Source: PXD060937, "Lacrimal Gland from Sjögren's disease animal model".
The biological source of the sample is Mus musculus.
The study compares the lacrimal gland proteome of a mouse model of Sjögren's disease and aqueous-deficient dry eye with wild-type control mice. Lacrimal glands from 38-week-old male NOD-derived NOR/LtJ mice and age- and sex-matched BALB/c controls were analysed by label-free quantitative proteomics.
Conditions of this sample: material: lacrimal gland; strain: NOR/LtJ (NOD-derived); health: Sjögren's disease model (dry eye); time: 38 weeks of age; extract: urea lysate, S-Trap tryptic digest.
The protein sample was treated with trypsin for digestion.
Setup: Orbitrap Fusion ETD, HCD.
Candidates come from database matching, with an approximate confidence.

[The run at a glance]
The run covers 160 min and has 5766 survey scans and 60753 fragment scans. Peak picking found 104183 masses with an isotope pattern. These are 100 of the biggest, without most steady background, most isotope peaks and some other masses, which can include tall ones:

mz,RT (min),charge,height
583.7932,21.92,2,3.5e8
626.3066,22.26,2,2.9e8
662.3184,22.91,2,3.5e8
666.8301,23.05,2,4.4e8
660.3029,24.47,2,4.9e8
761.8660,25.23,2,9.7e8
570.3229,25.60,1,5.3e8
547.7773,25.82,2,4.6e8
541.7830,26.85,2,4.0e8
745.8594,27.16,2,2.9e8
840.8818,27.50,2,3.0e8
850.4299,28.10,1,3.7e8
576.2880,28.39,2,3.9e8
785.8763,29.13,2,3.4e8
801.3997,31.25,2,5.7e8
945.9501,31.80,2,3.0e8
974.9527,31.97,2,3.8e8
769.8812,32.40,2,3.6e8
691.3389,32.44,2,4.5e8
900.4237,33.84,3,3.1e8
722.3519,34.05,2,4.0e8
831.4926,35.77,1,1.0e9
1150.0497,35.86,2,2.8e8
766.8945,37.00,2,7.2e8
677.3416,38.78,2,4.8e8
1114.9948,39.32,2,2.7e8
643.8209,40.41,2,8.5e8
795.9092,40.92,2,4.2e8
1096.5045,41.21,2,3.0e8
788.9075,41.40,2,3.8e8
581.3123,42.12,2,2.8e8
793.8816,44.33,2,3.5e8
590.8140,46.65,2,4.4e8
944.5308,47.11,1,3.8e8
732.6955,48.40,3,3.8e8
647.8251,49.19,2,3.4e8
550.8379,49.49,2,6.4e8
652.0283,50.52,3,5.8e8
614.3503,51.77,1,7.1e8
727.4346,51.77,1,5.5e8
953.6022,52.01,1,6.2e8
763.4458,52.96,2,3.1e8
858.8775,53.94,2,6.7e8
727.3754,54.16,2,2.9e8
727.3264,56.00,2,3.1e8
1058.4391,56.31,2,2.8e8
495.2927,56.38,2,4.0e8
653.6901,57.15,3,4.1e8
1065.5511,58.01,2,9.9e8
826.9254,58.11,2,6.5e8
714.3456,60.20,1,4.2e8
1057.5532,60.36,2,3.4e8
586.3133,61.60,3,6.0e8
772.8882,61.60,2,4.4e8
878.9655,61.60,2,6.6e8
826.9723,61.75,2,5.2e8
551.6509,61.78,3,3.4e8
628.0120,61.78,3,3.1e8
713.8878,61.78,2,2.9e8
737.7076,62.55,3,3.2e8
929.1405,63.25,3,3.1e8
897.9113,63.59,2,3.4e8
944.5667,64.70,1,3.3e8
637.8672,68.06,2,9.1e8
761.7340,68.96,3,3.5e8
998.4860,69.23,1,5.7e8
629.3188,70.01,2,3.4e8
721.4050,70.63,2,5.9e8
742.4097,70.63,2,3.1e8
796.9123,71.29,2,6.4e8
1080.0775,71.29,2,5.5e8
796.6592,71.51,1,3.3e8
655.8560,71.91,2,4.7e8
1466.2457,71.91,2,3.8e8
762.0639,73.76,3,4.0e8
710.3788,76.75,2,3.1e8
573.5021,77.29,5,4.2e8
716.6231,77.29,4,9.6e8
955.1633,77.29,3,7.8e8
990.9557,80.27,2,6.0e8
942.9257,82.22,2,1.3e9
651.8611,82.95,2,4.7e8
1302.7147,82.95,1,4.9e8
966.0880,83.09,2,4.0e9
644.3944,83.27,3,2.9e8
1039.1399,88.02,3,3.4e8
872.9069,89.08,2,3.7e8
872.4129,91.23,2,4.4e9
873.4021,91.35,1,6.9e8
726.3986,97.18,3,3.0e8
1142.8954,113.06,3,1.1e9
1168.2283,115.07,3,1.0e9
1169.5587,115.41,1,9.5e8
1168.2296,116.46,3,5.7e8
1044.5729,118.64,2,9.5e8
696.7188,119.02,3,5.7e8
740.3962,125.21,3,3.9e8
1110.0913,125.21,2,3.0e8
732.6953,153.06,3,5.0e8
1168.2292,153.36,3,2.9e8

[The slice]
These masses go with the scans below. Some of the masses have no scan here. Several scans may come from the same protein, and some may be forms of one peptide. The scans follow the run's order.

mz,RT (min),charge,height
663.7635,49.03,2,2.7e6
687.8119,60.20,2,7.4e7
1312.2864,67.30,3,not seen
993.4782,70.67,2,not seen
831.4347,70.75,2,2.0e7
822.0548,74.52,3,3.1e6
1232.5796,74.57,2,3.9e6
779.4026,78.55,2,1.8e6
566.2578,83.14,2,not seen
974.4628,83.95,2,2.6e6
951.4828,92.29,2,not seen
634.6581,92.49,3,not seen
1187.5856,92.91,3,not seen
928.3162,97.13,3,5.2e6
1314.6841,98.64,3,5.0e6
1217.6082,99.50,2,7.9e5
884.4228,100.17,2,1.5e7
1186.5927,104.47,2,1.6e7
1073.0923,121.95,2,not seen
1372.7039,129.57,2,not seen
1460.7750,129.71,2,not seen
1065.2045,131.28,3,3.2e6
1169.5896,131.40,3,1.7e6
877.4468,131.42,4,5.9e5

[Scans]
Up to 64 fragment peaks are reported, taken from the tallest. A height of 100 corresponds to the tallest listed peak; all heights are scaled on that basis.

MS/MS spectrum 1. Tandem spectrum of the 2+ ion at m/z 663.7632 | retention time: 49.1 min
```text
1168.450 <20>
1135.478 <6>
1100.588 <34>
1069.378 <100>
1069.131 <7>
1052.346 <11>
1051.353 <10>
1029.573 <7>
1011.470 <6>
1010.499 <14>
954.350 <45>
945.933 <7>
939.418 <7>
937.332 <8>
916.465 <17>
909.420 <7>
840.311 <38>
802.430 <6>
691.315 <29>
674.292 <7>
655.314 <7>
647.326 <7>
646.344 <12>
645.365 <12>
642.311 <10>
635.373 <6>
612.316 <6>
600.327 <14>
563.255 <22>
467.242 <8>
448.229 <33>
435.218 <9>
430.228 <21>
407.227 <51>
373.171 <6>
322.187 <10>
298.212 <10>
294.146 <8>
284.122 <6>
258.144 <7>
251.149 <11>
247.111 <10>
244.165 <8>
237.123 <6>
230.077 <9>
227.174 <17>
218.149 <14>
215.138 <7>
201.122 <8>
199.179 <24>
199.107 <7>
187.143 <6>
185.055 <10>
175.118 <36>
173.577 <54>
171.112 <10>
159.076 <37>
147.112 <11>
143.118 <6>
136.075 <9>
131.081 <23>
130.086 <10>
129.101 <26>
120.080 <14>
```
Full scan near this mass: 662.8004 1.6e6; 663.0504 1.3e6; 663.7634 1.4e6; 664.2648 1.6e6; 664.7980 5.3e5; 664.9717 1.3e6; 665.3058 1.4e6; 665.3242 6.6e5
Sequence: SAVDNC[Methylthio]QDSWR (prob. 99%)
Peak assignments: y1 at 175.12; y3 at 448.23; y4 at 563.26; y5 at 691.32; y6 at 840.31; y7 at 954.35; y8 at 1069.38; y9 at 1168.45; b2 at 159.08; b3 at 258.14; b4 at 373.17; y5-NH3 at 674.29; y7-NH3 at 937.33; y8-NH3 at 1052.35; a2 at 131.08; int. AV-CO at 143.12; int. AV at 171.11; int. DN at 230.08

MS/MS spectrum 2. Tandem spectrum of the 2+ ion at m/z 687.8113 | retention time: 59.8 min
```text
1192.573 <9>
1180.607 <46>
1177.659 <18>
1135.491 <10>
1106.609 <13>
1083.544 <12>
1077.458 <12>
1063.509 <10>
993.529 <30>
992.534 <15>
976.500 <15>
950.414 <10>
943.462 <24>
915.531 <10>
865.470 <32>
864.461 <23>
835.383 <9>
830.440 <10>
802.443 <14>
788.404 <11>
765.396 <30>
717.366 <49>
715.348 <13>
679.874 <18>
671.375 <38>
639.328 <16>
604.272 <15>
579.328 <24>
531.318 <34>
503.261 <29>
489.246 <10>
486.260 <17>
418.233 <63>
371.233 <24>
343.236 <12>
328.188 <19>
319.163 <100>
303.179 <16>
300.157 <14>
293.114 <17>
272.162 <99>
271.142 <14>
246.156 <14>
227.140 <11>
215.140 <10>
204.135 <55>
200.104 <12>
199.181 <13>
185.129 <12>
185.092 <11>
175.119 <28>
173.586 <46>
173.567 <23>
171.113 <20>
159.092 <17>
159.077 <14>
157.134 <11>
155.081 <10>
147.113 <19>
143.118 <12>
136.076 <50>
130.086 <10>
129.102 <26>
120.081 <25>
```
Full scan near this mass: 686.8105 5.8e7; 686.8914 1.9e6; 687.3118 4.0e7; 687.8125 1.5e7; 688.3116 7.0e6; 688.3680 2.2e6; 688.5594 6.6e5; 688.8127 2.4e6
Sequence: no peptide assigned

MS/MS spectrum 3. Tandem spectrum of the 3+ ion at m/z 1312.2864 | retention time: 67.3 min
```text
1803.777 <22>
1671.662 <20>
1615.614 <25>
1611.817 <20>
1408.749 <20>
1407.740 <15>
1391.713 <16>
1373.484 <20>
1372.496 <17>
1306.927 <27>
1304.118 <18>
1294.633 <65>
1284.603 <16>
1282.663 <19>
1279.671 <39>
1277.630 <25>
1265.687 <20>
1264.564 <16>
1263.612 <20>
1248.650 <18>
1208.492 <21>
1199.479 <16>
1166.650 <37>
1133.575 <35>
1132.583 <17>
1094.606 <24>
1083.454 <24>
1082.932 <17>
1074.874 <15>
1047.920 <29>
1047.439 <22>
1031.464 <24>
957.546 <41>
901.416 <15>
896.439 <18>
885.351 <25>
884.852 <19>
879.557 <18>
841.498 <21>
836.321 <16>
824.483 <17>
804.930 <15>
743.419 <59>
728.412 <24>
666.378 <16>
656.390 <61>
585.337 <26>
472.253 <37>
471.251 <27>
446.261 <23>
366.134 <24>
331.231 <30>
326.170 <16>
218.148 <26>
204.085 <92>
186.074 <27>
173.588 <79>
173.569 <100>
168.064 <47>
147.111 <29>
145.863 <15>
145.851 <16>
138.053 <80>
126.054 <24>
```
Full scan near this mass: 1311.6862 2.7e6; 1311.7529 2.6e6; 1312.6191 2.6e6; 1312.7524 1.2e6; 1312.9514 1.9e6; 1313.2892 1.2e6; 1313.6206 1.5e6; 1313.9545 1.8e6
Sequence: C[Methylthio]SDAAGYPHATHDLEGPPLDAYSIQGQHTISPLDLAK (prob. 90%)
Peak assignments: y1 at 147.11; y2 at 218.15; y3 at 331.23; y4 at 446.26; y6 at 656.39; y7 at 743.42; y9 at 957.55; y10 at 1094.61; y12 at 1279.67; y13 at 1407.74; y21++ at 1132.58; b13 at 1372.50; b16 at 1671.66; b16++ at 836.32; b17++ at 884.85; b20++ at 1047.44; b21++ at 1082.93; b24++ at 1264.56; int. PLD at 326.17; b17++ iso1 at 885.35; y13 iso1 at 1408.75

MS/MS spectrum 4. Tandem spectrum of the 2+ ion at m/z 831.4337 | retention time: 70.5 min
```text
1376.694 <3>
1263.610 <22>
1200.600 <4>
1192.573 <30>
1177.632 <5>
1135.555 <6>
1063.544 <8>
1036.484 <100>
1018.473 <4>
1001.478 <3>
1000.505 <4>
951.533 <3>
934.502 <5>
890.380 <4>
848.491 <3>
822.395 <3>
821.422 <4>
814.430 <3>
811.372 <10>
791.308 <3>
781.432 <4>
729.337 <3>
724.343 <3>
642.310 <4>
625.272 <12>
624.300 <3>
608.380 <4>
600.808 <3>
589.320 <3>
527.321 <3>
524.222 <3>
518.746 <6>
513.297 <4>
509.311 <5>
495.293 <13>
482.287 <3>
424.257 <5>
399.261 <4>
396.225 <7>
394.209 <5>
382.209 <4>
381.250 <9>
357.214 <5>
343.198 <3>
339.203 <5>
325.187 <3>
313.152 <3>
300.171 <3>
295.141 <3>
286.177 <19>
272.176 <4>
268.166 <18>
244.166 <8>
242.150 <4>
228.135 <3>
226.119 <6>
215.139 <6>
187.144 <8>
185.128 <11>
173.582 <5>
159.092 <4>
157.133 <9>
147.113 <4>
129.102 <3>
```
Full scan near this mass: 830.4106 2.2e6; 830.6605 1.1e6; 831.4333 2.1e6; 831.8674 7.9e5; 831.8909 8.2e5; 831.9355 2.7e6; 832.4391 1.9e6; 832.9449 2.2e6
Sequence: AITIAGVPQSVTEC[Methylthio]VK (prob. 99%)
Peak assignments: y1 at 147.11; y4 at 524.22; y5 at 625.27; y6 at 724.34; y7 at 811.37; y9 at 1036.48; y9++ at 518.75; y10 at 1135.56; y11 at 1192.57; y12 at 1263.61; y13 at 1376.69; b2 at 185.13; b3 at 286.18; b4 at 399.26; b6 at 527.32; y1-H2O at 129.10; y9-H2O at 1018.47; b3-H2O at 268.17; b4-H2O at 381.25; b6-H2O at 509.31; b7-H2O at 608.38; a2 at 157.13; int. IT-CO at 187.14; int. IT at 215.14; int. PQ at 226.12; int. AGV at 228.14; int. IAG at 242.15; int. PQS-H2O at 295.14; int. PQS at 313.15; int. VPQ at 325.19; int. TIAG at 343.20; int. GVPQ at 382.21; int. PQSVTE at 642.31

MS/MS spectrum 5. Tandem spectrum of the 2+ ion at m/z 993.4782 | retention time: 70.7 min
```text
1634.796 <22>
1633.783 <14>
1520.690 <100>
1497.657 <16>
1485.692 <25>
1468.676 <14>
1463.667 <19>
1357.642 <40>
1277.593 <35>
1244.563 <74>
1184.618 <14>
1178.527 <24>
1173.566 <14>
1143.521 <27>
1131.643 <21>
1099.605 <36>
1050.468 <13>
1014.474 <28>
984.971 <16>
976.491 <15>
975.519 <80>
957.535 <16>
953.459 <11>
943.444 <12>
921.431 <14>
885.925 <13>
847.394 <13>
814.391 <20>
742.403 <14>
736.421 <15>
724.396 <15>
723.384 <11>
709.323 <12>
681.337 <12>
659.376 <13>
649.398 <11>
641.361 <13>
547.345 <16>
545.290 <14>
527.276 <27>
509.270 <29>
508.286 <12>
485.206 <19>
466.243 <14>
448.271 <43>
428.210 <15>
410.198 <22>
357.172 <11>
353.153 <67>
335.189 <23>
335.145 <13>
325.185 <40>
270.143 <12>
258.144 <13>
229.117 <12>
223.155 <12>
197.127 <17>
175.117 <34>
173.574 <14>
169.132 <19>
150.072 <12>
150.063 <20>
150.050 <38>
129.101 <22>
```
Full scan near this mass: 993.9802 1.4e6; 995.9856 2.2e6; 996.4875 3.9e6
Sequence: TNHIGWVQEFLNEENR (prob. 99%)
Peak assignments: y1 at 175.12; y7 at 921.43; y8 at 1050.47; y9 at 1178.53; y10 at 1277.59; y11 at 1463.67; y12 at 1520.69; y13 at 1633.78; y14++ at 885.93; b3 at 353.15; b4 at 466.24; b6 at 709.32; b3-H2O at 335.15; a6 at 681.34; int. VQE at 357.17; y13 iso1 at 1634.80
Probably mixed in: SSEPVQLTEAETEYFVR/2 at m/z 992.98, with y7 at 943.44; y8 at 1014.47; y9 at 1143.52; y10 at 1244.56; y11 at 1357.64

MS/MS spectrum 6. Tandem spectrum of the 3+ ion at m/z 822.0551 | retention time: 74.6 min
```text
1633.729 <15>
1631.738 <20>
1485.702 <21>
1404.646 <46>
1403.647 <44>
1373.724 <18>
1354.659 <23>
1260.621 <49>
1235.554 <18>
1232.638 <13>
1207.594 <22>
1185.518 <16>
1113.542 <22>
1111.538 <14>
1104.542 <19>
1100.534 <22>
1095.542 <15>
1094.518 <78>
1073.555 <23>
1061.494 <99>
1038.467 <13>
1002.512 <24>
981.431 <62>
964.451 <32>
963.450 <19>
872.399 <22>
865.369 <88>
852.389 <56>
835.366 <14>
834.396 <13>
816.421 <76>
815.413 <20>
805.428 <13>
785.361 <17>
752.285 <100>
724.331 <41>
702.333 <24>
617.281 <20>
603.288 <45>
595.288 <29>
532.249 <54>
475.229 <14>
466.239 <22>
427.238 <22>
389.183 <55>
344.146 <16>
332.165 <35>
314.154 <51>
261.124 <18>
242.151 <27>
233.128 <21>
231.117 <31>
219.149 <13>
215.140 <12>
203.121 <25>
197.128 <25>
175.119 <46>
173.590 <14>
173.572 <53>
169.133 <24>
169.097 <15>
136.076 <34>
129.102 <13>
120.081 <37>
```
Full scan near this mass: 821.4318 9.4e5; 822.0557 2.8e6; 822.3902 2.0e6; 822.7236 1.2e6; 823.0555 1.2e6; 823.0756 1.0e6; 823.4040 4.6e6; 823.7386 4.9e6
Sequence: VMTIPYQPMPASSPVIC[Methylthio]AGGQDR (prob. 99%)
Peak assignments: y1 at 175.12; y4 at 475.23; y5 at 532.25; y6 at 603.29; y7 at 752.29; y8 at 865.37; y10 at 1061.49; y12 at 1235.55; y14++ at 702.33; y16 at 1631.74; b2 at 231.12; b3 at 332.17; b3-H2O at 314.15; b4-H2O at 427.24; b7-H2O at 815.41; a2 at 203.12; int. PA at 169.10; int. PV-CO at 169.13; int. PV at 197.13; int. TI at 215.14; int. PY-CO at 233.13; int. PY at 261.12; int. PYQ at 389.18; int. PYQPM at 617.28; immonium Y at 136.08

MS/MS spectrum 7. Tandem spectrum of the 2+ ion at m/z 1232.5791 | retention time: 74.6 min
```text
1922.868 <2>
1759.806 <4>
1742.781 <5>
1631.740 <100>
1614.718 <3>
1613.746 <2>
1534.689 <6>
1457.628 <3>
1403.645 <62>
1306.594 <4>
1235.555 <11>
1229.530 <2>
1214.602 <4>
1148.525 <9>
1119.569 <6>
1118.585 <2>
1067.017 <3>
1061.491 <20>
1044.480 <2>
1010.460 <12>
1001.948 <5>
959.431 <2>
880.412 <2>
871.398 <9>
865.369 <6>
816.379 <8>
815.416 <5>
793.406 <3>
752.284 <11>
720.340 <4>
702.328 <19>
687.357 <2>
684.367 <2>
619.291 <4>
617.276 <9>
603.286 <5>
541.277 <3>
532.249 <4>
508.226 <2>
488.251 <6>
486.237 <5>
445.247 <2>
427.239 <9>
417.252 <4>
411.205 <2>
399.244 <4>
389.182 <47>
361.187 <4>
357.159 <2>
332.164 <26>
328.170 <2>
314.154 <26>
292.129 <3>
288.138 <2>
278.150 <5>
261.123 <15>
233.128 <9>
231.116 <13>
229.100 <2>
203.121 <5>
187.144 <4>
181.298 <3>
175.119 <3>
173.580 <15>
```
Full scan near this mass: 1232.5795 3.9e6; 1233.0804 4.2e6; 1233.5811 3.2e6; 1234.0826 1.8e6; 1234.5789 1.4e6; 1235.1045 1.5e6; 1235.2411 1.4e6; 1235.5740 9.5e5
The same neutral mass as scan 6, in a different charge state and at about the same time. The peaks in common include that scan's y5, y6, y7, y8, y10, y12, y14++ and y16.
Sequence: VMTIPYQPMPASSPVIC[Methylthio]AGGQDR (prob. 99%)
Peak assignments: y1 at 175.12; y5 at 532.25; y6 at 603.29; y7 at 752.28; y8 at 865.37; y10 at 1061.49; y11 at 1148.53; y12 at 1235.56; y13 at 1306.59; y14++ at 702.33; y15 at 1534.69; y16 at 1631.74; y16++ at 816.38; y17 at 1759.81; y17++ at 880.41; y18 at 1922.87; y19++ at 1010.46; y20++ at 1067.02; b2 at 231.12; b3 at 332.16; b4 at 445.25; y16-H2O at 1613.75; y16-NH3 at 1614.72; y17-NH3 at 1742.78; y17-H2O++ at 871.40; y19-NH3++ at 1001.95; b3-H2O at 314.15; b4-H2O at 427.24; b6-H2O at 687.36; b7-H2O at 815.42; b9-NH3 at 1044.48; a2 at 203.12; a4 at 417.25; int. PM at 229.10; int. PY-CO at 233.13; int. PY at 261.12; int. YQ at 292.13; int. QPM at 357.16; int. PYQ at 389.18; int. PYQP at 486.24; int. PYQPM at 617.28

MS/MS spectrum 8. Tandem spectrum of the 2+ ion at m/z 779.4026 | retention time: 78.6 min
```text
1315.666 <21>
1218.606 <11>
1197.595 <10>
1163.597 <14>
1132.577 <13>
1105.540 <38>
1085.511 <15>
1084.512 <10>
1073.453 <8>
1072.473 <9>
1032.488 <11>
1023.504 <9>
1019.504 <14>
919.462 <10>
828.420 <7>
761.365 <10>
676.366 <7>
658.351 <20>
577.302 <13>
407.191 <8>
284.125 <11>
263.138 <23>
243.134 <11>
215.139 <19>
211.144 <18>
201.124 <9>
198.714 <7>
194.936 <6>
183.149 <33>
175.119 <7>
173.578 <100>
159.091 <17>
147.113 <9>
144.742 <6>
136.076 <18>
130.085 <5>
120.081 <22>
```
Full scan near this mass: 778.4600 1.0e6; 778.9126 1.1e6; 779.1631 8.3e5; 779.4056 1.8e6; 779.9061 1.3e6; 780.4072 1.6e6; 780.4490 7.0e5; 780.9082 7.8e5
Sequence: LEPIWNEVGLEMK (prob. 99%)
Peak assignments: y1 at 147.11; y3 at 407.19; y5 at 577.30; y6 at 676.37; y8 at 919.46; y9 at 1105.54; y10 at 1218.61; y11 at 1315.67; y11++ at 658.35; b2 at 243.13; y1-NH3 at 130.09; a2 at 215.14; immonium W at 159.09

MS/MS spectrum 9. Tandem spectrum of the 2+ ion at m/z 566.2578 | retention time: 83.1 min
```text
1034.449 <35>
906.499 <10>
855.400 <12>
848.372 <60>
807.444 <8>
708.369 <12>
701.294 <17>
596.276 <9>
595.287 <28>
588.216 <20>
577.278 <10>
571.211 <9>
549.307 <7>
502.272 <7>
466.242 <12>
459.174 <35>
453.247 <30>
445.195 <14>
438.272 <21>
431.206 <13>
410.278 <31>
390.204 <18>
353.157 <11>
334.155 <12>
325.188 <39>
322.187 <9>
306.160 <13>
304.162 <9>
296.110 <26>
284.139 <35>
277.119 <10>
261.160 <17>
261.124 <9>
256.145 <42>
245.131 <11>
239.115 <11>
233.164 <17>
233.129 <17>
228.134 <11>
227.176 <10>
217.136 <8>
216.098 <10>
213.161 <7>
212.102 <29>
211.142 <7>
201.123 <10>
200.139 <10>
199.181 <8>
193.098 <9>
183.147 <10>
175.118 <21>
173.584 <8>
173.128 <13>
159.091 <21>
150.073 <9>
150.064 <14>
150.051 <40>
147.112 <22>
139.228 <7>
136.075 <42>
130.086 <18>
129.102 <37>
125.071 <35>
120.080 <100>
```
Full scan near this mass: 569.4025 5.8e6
Sequence: PWFLEYC[Methylthio]K (prob. 90%)
Peak assignments: y1 at 147.11; y2 at 296.11; y3 at 459.17; y4 at 588.22; y5 at 701.29; y6 at 848.37; y7 at 1034.45; b2 at 284.14; b3 at 431.21; y1-H2O at 129.10; y1-NH3 at 130.09; a2 at 256.15; int. FLE at 390.20; immonium F at 120.08; immonium Y at 136.08; immonium W at 159.09

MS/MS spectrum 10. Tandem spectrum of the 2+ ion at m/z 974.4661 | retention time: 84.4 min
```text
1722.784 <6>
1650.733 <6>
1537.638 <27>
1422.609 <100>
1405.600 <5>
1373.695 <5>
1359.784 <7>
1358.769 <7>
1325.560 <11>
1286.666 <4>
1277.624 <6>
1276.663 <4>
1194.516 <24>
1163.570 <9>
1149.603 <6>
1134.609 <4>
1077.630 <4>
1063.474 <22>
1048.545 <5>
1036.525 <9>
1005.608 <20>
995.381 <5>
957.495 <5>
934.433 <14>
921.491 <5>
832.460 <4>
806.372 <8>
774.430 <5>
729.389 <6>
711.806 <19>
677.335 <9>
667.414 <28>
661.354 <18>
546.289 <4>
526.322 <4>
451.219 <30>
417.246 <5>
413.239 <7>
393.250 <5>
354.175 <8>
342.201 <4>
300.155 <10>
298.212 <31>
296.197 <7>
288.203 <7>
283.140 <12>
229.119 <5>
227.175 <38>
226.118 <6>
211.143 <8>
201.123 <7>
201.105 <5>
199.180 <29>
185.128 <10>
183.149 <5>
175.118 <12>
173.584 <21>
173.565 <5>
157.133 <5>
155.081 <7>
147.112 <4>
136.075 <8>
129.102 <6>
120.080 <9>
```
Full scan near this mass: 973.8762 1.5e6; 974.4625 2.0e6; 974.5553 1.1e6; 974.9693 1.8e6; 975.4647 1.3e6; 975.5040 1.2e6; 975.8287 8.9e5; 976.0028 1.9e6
Sequence: LLALDPMMEQEMEEIR (prob. 99%)
Peak assignments: y1 at 175.12; y2 at 288.20; y3 at 417.25; y4 at 546.29; y5 at 677.34; y6 at 806.37; y7 at 934.43; y8 at 1063.47; y9 at 1194.52; y10 at 1325.56; y11 at 1422.61; y11++ at 711.81; y12 at 1537.64; y13 at 1650.73; b2 at 227.18; b3 at 298.21; b5 at 526.32; a2 at 199.18; int. LA-CO at 157.13; int. LA at 185.13; int. LD-CO at 201.12; int. LD at 229.12; int. ALD at 300.16; int. LALD at 413.24

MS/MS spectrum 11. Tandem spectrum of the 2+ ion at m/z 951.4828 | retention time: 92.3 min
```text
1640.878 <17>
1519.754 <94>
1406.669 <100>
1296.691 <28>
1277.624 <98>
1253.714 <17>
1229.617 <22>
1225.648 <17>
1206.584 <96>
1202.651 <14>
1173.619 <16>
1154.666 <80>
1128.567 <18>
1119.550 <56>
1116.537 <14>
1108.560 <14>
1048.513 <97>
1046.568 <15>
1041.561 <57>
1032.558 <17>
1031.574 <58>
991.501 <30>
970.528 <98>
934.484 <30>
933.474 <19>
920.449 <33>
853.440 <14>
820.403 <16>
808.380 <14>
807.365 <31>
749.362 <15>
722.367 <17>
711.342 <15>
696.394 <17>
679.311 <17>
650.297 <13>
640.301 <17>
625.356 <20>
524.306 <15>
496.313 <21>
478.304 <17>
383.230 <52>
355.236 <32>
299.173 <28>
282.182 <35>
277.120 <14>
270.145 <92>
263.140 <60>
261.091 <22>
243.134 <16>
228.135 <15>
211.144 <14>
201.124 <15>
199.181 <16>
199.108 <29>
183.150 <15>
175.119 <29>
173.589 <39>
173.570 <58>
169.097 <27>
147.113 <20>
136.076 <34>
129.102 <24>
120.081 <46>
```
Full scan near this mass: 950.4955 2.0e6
Sequence: TPAILEASAGAIQNLC[Methylthio]AGR (prob. 99%)
Peak assignments: y1 at 175.12; y6 at 679.31; y7 at 807.37; y8 at 920.45; y9 at 991.50; y10 at 1048.51; y11 at 1119.55; y12 at 1206.58; y13 at 1277.62; y14 at 1406.67; y15 at 1519.75; b2 at 199.11; b3 at 270.15; b4 at 383.23; b5 at 496.31; b6 at 625.36; b7 at 696.39; b5-H2O at 478.30; a4 at 355.24; int. PA at 169.10; int. NL at 228.14; int. LE at 243.13; int. PAI at 282.18

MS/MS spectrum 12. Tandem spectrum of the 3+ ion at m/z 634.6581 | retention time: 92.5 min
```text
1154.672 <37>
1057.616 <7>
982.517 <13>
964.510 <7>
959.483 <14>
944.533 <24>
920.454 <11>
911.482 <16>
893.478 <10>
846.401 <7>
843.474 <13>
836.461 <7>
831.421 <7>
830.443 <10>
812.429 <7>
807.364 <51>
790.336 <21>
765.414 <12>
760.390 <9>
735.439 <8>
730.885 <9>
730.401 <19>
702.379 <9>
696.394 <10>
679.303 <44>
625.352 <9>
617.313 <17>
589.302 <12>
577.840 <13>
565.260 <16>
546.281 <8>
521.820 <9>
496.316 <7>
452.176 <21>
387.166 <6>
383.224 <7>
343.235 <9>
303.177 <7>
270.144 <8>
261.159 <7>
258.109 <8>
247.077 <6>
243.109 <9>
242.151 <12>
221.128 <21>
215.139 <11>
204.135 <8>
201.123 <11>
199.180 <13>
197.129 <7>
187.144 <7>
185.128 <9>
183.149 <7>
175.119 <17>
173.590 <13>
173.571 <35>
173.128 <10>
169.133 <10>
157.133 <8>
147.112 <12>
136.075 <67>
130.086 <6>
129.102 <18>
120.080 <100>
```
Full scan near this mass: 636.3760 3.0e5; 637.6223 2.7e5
Same neutral mass as scan 11, at another charge and at about the same time. Recurring here: that scan's b4, b5, b6, b7, y1, y6, y7 and y8.
Sequence: TPAILEASAGAIQNLC[Methylthio]AGR (prob. 99%)
Peak assignments: y1 at 175.12; y3 at 303.18; y4 at 452.18; y5 at 565.26; y6 at 679.30; y7 at 807.36; y8 at 920.45; b3 at 270.14; b4 at 383.22; b5 at 496.32; b6 at 625.35; b7 at 696.39; b10 at 911.48; b11 at 982.52; y7-NH3 at 790.34; b8-H2O at 765.41; b9-H2O at 836.46; b10-H2O at 893.48; b11-H2O at 964.51; a3 at 242.15

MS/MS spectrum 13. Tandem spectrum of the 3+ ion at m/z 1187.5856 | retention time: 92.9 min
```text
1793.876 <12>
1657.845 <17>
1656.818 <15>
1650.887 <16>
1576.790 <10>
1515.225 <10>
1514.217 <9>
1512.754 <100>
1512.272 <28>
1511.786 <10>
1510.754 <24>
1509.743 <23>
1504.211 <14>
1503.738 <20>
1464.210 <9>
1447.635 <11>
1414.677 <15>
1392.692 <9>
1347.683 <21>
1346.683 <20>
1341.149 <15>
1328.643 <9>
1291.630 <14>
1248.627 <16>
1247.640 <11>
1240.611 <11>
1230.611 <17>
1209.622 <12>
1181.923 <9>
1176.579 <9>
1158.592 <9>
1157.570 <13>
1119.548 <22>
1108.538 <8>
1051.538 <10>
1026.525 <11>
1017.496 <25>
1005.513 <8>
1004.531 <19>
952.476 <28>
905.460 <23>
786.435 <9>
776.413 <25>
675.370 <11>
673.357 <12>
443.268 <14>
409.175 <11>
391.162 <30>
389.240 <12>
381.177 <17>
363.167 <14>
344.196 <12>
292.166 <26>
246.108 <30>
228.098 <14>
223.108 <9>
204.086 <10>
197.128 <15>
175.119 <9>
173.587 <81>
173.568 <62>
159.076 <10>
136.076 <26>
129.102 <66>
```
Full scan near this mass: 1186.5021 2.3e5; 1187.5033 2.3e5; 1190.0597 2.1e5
Sequence: no confident match

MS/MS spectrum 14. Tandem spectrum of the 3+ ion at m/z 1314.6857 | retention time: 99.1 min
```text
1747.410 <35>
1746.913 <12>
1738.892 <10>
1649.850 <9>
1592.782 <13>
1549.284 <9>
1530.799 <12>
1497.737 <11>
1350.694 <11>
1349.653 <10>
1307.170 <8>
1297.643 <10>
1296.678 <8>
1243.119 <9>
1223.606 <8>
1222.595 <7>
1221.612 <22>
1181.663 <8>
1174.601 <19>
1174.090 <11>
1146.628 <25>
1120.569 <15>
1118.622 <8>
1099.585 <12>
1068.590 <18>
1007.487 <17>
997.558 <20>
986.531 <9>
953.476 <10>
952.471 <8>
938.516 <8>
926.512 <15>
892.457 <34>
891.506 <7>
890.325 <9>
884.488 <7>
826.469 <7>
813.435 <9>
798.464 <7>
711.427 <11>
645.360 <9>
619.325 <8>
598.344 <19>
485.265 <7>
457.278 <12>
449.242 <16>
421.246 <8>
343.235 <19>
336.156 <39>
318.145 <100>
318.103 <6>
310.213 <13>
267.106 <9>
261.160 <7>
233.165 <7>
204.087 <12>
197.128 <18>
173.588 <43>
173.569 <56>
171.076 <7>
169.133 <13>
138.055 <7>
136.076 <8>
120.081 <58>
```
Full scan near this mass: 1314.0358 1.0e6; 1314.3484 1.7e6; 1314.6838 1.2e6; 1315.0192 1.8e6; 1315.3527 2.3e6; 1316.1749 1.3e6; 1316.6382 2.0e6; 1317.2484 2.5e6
Sequence: STFLPVLSSVQNLAHPPEVVLTDFQ[Deamidated]TLDGSQYNPVK (prob. 65%) or STFLPVLSSVQN[Deamidated]LAHPPEVVLTDFQTLDGSQYNPVK (prob. 5%)
Peak assignments, taking the likeliest candidate: y3 at 343.24; y4 at 457.28; y8 at 892.46; y9 at 1007.49; y10 at 1120.57; y11 at 1221.61; y13 at 1497.74; y21++ at 1174.60; y22++ at 1243.12; y28++ at 1549.28; y29++ at 1592.78; y32++ at 1747.41; b3 at 336.16; b4 at 449.24; b6 at 645.36; b24++ at 1296.68; y32-NH3++ at 1738.89; b2-H2O at 171.08; b3-H2O at 318.15; a4 at 421.25; int. PV-CO at 169.13; int. PV at 197.13; int. FL-CO at 233.17; int. FL at 261.16; int. LPV at 310.21; immonium F at 120.08; immonium Y at 136.08

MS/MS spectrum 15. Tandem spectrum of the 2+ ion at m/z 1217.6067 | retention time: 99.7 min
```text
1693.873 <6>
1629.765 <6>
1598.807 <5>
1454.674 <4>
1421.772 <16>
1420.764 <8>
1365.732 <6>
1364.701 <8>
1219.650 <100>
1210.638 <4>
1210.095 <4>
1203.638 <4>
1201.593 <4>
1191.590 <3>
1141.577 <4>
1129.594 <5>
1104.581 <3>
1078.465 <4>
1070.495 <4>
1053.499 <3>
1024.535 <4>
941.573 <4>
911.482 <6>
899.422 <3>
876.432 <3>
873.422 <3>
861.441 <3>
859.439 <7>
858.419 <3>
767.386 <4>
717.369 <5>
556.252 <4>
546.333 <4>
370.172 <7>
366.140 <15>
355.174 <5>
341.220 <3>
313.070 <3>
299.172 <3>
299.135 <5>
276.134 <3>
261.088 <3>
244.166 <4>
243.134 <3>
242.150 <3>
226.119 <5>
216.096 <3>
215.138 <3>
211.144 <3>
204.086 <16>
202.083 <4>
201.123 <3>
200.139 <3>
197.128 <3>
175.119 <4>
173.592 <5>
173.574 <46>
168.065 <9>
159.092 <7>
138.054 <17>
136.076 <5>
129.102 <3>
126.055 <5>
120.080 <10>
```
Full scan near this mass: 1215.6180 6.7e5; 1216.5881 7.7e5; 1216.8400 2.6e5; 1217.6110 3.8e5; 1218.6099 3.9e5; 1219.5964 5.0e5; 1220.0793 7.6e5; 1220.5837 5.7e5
Sequence: SNPAWWSGQPIWLTAMYQGLK (prob. 90%)
Peak assignments: y9 at 1024.54; y10 at 1210.64; y12 at 1420.76; b2 at 202.08; b3 at 299.14; b4 at 370.17; b5 at 556.25; y1-H2O at 129.10; immonium Y at 136.08; immonium W at 159.09

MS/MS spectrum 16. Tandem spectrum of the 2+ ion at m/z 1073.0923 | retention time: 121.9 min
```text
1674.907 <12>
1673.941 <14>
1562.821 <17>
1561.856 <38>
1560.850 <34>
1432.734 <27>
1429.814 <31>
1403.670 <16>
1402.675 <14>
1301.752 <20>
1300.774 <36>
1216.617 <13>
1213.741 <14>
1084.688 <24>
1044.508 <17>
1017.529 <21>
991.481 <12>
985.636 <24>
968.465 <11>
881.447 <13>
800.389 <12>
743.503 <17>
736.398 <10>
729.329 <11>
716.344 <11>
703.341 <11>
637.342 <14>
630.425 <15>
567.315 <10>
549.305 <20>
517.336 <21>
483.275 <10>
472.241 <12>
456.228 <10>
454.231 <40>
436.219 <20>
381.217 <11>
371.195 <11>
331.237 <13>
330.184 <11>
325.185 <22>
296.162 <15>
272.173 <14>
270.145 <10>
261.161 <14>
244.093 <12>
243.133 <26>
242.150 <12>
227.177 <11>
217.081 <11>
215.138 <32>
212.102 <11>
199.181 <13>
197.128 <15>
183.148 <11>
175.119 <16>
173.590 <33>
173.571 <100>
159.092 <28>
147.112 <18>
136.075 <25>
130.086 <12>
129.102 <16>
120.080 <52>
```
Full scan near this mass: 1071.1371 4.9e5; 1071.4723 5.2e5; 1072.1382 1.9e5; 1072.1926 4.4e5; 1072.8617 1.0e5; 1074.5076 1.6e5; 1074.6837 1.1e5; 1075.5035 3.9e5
Sequence: EIAGTLMESEVLEILSVLAK (prob. 99%)
Peak assignments: y1 at 147.11; y3 at 331.24; y5 at 517.34; y6 at 630.43; y7 at 743.50; y9 at 985.64; y10 at 1084.69; y11 at 1213.74; y12 at 1300.77; y13 at 1429.81; y14 at 1560.85; y15 at 1673.94; b2 at 243.13; b4 at 371.20; b5 at 472.24; b13 at 1402.68; y1-H2O at 129.10; y1-NH3 at 130.09; b3-H2O at 296.16; b5-H2O at 454.23; b6-H2O at 567.32; a2 at 215.14; int. IAG at 242.15; b13 iso1 at 1403.67; y14 iso1 at 1561.86

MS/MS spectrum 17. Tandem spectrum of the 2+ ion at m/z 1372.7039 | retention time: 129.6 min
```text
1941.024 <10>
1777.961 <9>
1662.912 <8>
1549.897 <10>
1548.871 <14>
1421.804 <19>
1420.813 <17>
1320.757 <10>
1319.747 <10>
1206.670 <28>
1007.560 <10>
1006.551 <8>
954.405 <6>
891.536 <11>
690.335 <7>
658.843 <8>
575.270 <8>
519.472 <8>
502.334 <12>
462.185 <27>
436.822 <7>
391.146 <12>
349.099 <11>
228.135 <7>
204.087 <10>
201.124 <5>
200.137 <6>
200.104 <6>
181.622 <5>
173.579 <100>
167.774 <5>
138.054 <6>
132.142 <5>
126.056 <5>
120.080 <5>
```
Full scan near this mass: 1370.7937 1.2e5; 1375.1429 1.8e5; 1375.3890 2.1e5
Sequence: IC[Methylthio]QAIETYDLQTLSLDFLELLTR (prob. 90%)
Peak assignments: y4 at 502.33; y7 at 891.54; y8 at 1006.55; y10 at 1206.67; y11 at 1319.75; y12 at 1420.81; y13 at 1548.87; b3 at 391.15; b4 at 462.19; b5 at 575.27; int. C[Methylthio]QA at 349.10; immonium F at 120.08; y11 iso1 at 1320.76; y12 iso1 at 1421.80

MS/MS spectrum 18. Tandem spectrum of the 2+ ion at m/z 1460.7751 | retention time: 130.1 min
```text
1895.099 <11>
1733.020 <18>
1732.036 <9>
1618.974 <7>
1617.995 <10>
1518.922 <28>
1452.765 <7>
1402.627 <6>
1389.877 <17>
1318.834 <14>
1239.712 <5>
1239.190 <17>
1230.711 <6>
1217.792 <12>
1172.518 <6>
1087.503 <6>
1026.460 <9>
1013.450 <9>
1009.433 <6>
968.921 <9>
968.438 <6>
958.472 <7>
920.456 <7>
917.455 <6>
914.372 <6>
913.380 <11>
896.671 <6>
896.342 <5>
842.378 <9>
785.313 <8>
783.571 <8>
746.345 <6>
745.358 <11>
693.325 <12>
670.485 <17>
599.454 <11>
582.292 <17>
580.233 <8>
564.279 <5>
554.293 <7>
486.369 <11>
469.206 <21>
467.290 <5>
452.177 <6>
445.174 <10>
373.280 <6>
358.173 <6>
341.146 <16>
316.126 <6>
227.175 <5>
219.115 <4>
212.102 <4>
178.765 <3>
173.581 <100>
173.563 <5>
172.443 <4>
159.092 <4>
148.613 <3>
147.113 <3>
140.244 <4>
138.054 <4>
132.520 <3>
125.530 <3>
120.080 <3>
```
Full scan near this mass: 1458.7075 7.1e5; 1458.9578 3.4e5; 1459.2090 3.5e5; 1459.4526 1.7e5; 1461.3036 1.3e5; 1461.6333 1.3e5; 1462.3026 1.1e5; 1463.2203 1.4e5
Sequence: WEEPDQQLYNVEATSYALLALLLLK (prob. 99%)
Peak assignments: y1 at 147.11; y3 at 373.28; y4 at 486.37; y5 at 599.45; y6 at 670.49; y7 at 783.57; y8 at 896.67; y11 at 1217.79; y12 at 1318.83; y13 at 1389.88; y14 at 1518.92; y15 at 1618.00; y16 at 1732.04; y17 at 1895.10; b2 at 316.13; b3 at 445.17; b6 at 785.31; b7 at 913.38; b8 at 1026.46; b11 at 1402.63; b7-NH3 at 896.34; b8-NH3 at 1009.43; int. PDQ at 341.15; int. PDQQ at 469.21; int. PDQQL at 582.29; int. PDQQLY at 745.36; immonium W at 159.09

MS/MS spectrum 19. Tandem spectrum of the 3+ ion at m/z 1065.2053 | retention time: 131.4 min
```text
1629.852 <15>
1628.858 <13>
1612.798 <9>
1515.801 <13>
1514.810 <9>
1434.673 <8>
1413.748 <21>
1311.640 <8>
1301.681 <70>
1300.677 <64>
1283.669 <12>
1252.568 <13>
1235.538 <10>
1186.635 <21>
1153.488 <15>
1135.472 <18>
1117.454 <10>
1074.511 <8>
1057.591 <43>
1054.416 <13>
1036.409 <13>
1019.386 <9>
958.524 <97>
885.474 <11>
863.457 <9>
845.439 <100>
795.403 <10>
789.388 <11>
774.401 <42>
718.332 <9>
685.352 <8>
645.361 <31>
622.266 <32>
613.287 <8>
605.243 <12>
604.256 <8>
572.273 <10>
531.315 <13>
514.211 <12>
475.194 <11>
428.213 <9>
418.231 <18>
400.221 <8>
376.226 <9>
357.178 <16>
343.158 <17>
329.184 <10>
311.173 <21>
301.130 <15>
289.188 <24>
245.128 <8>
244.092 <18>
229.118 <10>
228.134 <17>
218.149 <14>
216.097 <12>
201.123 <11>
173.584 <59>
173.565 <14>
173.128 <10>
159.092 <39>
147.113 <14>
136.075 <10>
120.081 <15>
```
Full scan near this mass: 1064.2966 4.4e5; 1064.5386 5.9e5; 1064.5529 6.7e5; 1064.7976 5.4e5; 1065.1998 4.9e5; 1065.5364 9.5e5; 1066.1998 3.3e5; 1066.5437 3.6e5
Sequence: SSWNFSEDTVVSILNTINEVIAENLEAAK (prob. 99%)
Peak assignments: y1 at 147.11; y2 at 218.15; y3 at 289.19; y4 at 418.23; y5 at 531.32; y6 at 645.36; y7 at 774.40; y8 at 845.44; y9 at 958.52; y10 at 1057.59; y11 at 1186.64; y12 at 1300.68; y14 at 1514.81; y15 at 1628.86; b4 at 475.19; b5 at 622.27; b9 at 1054.42; b10 at 1153.49; y2-NH3 at 201.12; y4-H2O at 400.22; b5-H2O at 604.26; b5-NH3 at 605.24; b9-H2O at 1036.41; b10-H2O at 1135.47; int. NT at 216.10; int. LN at 228.13; int. EV at 229.12; int. NE at 244.09; int. WN at 301.13; int. LNT-H2O at 311.17; int. LNT at 329.18; int. INE at 357.18; int. IAEN at 428.21; immonium F at 120.08; immonium W at 159.09; y12 iso1 at 1301.68; y14 iso1 at 1515.80; y15 iso1 at 1629.85

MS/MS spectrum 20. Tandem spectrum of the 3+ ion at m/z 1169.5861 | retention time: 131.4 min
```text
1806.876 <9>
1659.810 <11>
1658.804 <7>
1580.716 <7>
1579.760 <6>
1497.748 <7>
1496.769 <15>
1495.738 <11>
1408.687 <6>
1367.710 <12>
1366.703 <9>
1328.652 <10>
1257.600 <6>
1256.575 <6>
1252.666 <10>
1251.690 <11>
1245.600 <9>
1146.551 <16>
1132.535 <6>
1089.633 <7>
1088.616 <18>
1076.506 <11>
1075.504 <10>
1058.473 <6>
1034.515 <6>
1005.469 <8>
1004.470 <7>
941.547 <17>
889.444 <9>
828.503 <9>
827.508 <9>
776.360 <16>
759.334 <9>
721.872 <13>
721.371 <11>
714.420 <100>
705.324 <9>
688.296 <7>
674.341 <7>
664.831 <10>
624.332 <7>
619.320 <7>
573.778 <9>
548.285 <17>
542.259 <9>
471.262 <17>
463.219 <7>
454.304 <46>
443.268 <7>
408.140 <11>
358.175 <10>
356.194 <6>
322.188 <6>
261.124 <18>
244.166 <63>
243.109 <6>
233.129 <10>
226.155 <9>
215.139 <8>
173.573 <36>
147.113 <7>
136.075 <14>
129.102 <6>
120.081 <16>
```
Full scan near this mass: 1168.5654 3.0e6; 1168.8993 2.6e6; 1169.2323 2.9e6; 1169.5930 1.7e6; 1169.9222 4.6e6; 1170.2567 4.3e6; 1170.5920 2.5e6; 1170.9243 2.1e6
Sequence: INQADYALDAAVTLLEFYEDYFNIPYPLPK (prob. 99%)
Peak assignments: y1 at 147.11; y2 at 244.17; y4 at 454.30; y6 at 714.42; y7 at 827.51; y8 at 941.55; y9 at 1088.62; y10 at 1251.69; y11 at 1366.70; y12 at 1495.74; y13 at 1658.80; b3 at 356.19; b5 at 542.26; b6 at 705.32; b7 at 776.36; b8 at 889.44; b9 at 1004.47; b10 at 1075.50; b11 at 1146.55; b12 at 1245.60; y1-H2O at 129.10; y2-H2O at 226.16; b6-NH3 at 688.30; b7-NH3 at 759.33; b10-NH3 at 1058.47; b13-H2O at 1328.65; int. TL at 215.14; int. PY-CO at 233.13; int. NQ at 243.11; int. PY at 261.12; int. PYP at 358.18; int. YED at 408.14; int. DYAL at 463.22; int. IPYP at 471.26; immonium F at 120.08; immonium Y at 136.08; b9 iso1 at 1005.47; b10 iso1 at 1076.51; y11 iso1 at 1367.71; y13 iso1 at 1659.81

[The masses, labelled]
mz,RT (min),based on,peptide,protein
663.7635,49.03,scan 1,SAVDNC[Methylthio]QDSWR,Pgd
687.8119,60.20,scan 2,unassigned,-
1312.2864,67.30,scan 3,C[Methylthio]SDAAGYPHATHDLEGPPLDAYSIQGQHTISPLDLAK,Pcbp1
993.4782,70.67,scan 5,TNHIGWVQEFLNEENR,Fmnl1
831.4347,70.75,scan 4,AITIAGVPQSVTEC[Methylthio]VK,Pcbp1
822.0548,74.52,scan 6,VMTIPYQPMPASSPVIC[Methylthio]AGGQDR,Pcbp1
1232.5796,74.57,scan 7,VMTIPYQPMPASSPVIC[Methylthio]AGGQDR,Pcbp1
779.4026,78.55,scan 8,LEPIWNEVGLEMK,Tmx3
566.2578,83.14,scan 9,PWFLEYC[Methylthio]K,"H-2 class II histocompatibility antigen, E-Q beta chain (P20040) (or a close relative)"
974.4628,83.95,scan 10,LLALDPMMEQEMEEIR,Stk4
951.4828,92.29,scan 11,TPAILEASAGAIQNLC[Methylthio]AGR,Ctnnd1
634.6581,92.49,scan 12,TPAILEASAGAIQNLC[Methylthio]AGR,Ctnnd1
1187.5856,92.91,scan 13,unassigned,-
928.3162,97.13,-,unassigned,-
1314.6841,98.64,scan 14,STFLPVLSSVQNLAHPPEVVLTDFQ[Deamidated]TLDGSQYNPVK (uncertain),"Coasy, if the peptide is right"
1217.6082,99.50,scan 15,SNPAWWSGQPIWLTAMYQGLK,Enpp3
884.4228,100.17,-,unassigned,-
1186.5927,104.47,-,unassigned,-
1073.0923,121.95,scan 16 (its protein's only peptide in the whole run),EIAGTLMESEVLEILSVLAK,Unc45a (rests on one peptide)
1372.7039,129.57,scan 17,IC[Methylthio]QAIETYDLQTLSLDFLELLTR,Fmnl1
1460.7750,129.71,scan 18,WEEPDQQLYNVEATSYALLALLLLK,C3
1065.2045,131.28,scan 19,SSWNFSEDTVVSILNTINEVIAENLEAAK,Ctnnd1
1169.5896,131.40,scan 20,INQADYALDAAVTLLEFYEDYFNIPYPLPK,Erap1
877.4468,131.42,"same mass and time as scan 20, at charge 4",INQADYALDAAVTLLEFYEDYFNIPYPLPK,Erap1

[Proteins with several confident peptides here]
- Scans 3, 4, 6 and 7: 3 peptides of Poly(rC)-binding protein 1 (Pcbp1, P60335). These scans cover residues 145-160 and 178-237 of its 356 residues.
- Scans 5 and 17: 2 peptides of Formin-like protein 1 (Fmnl1, Q9JL26). These scans cover residues 130-145 and 727-749 of its 1094 residues.
- Scans 11, 12 and 19: 2 peptides of Catenin delta-1 (Ctnnd1, P30999). These scans cover residues 677-695 and 766-794 of its 938 residues.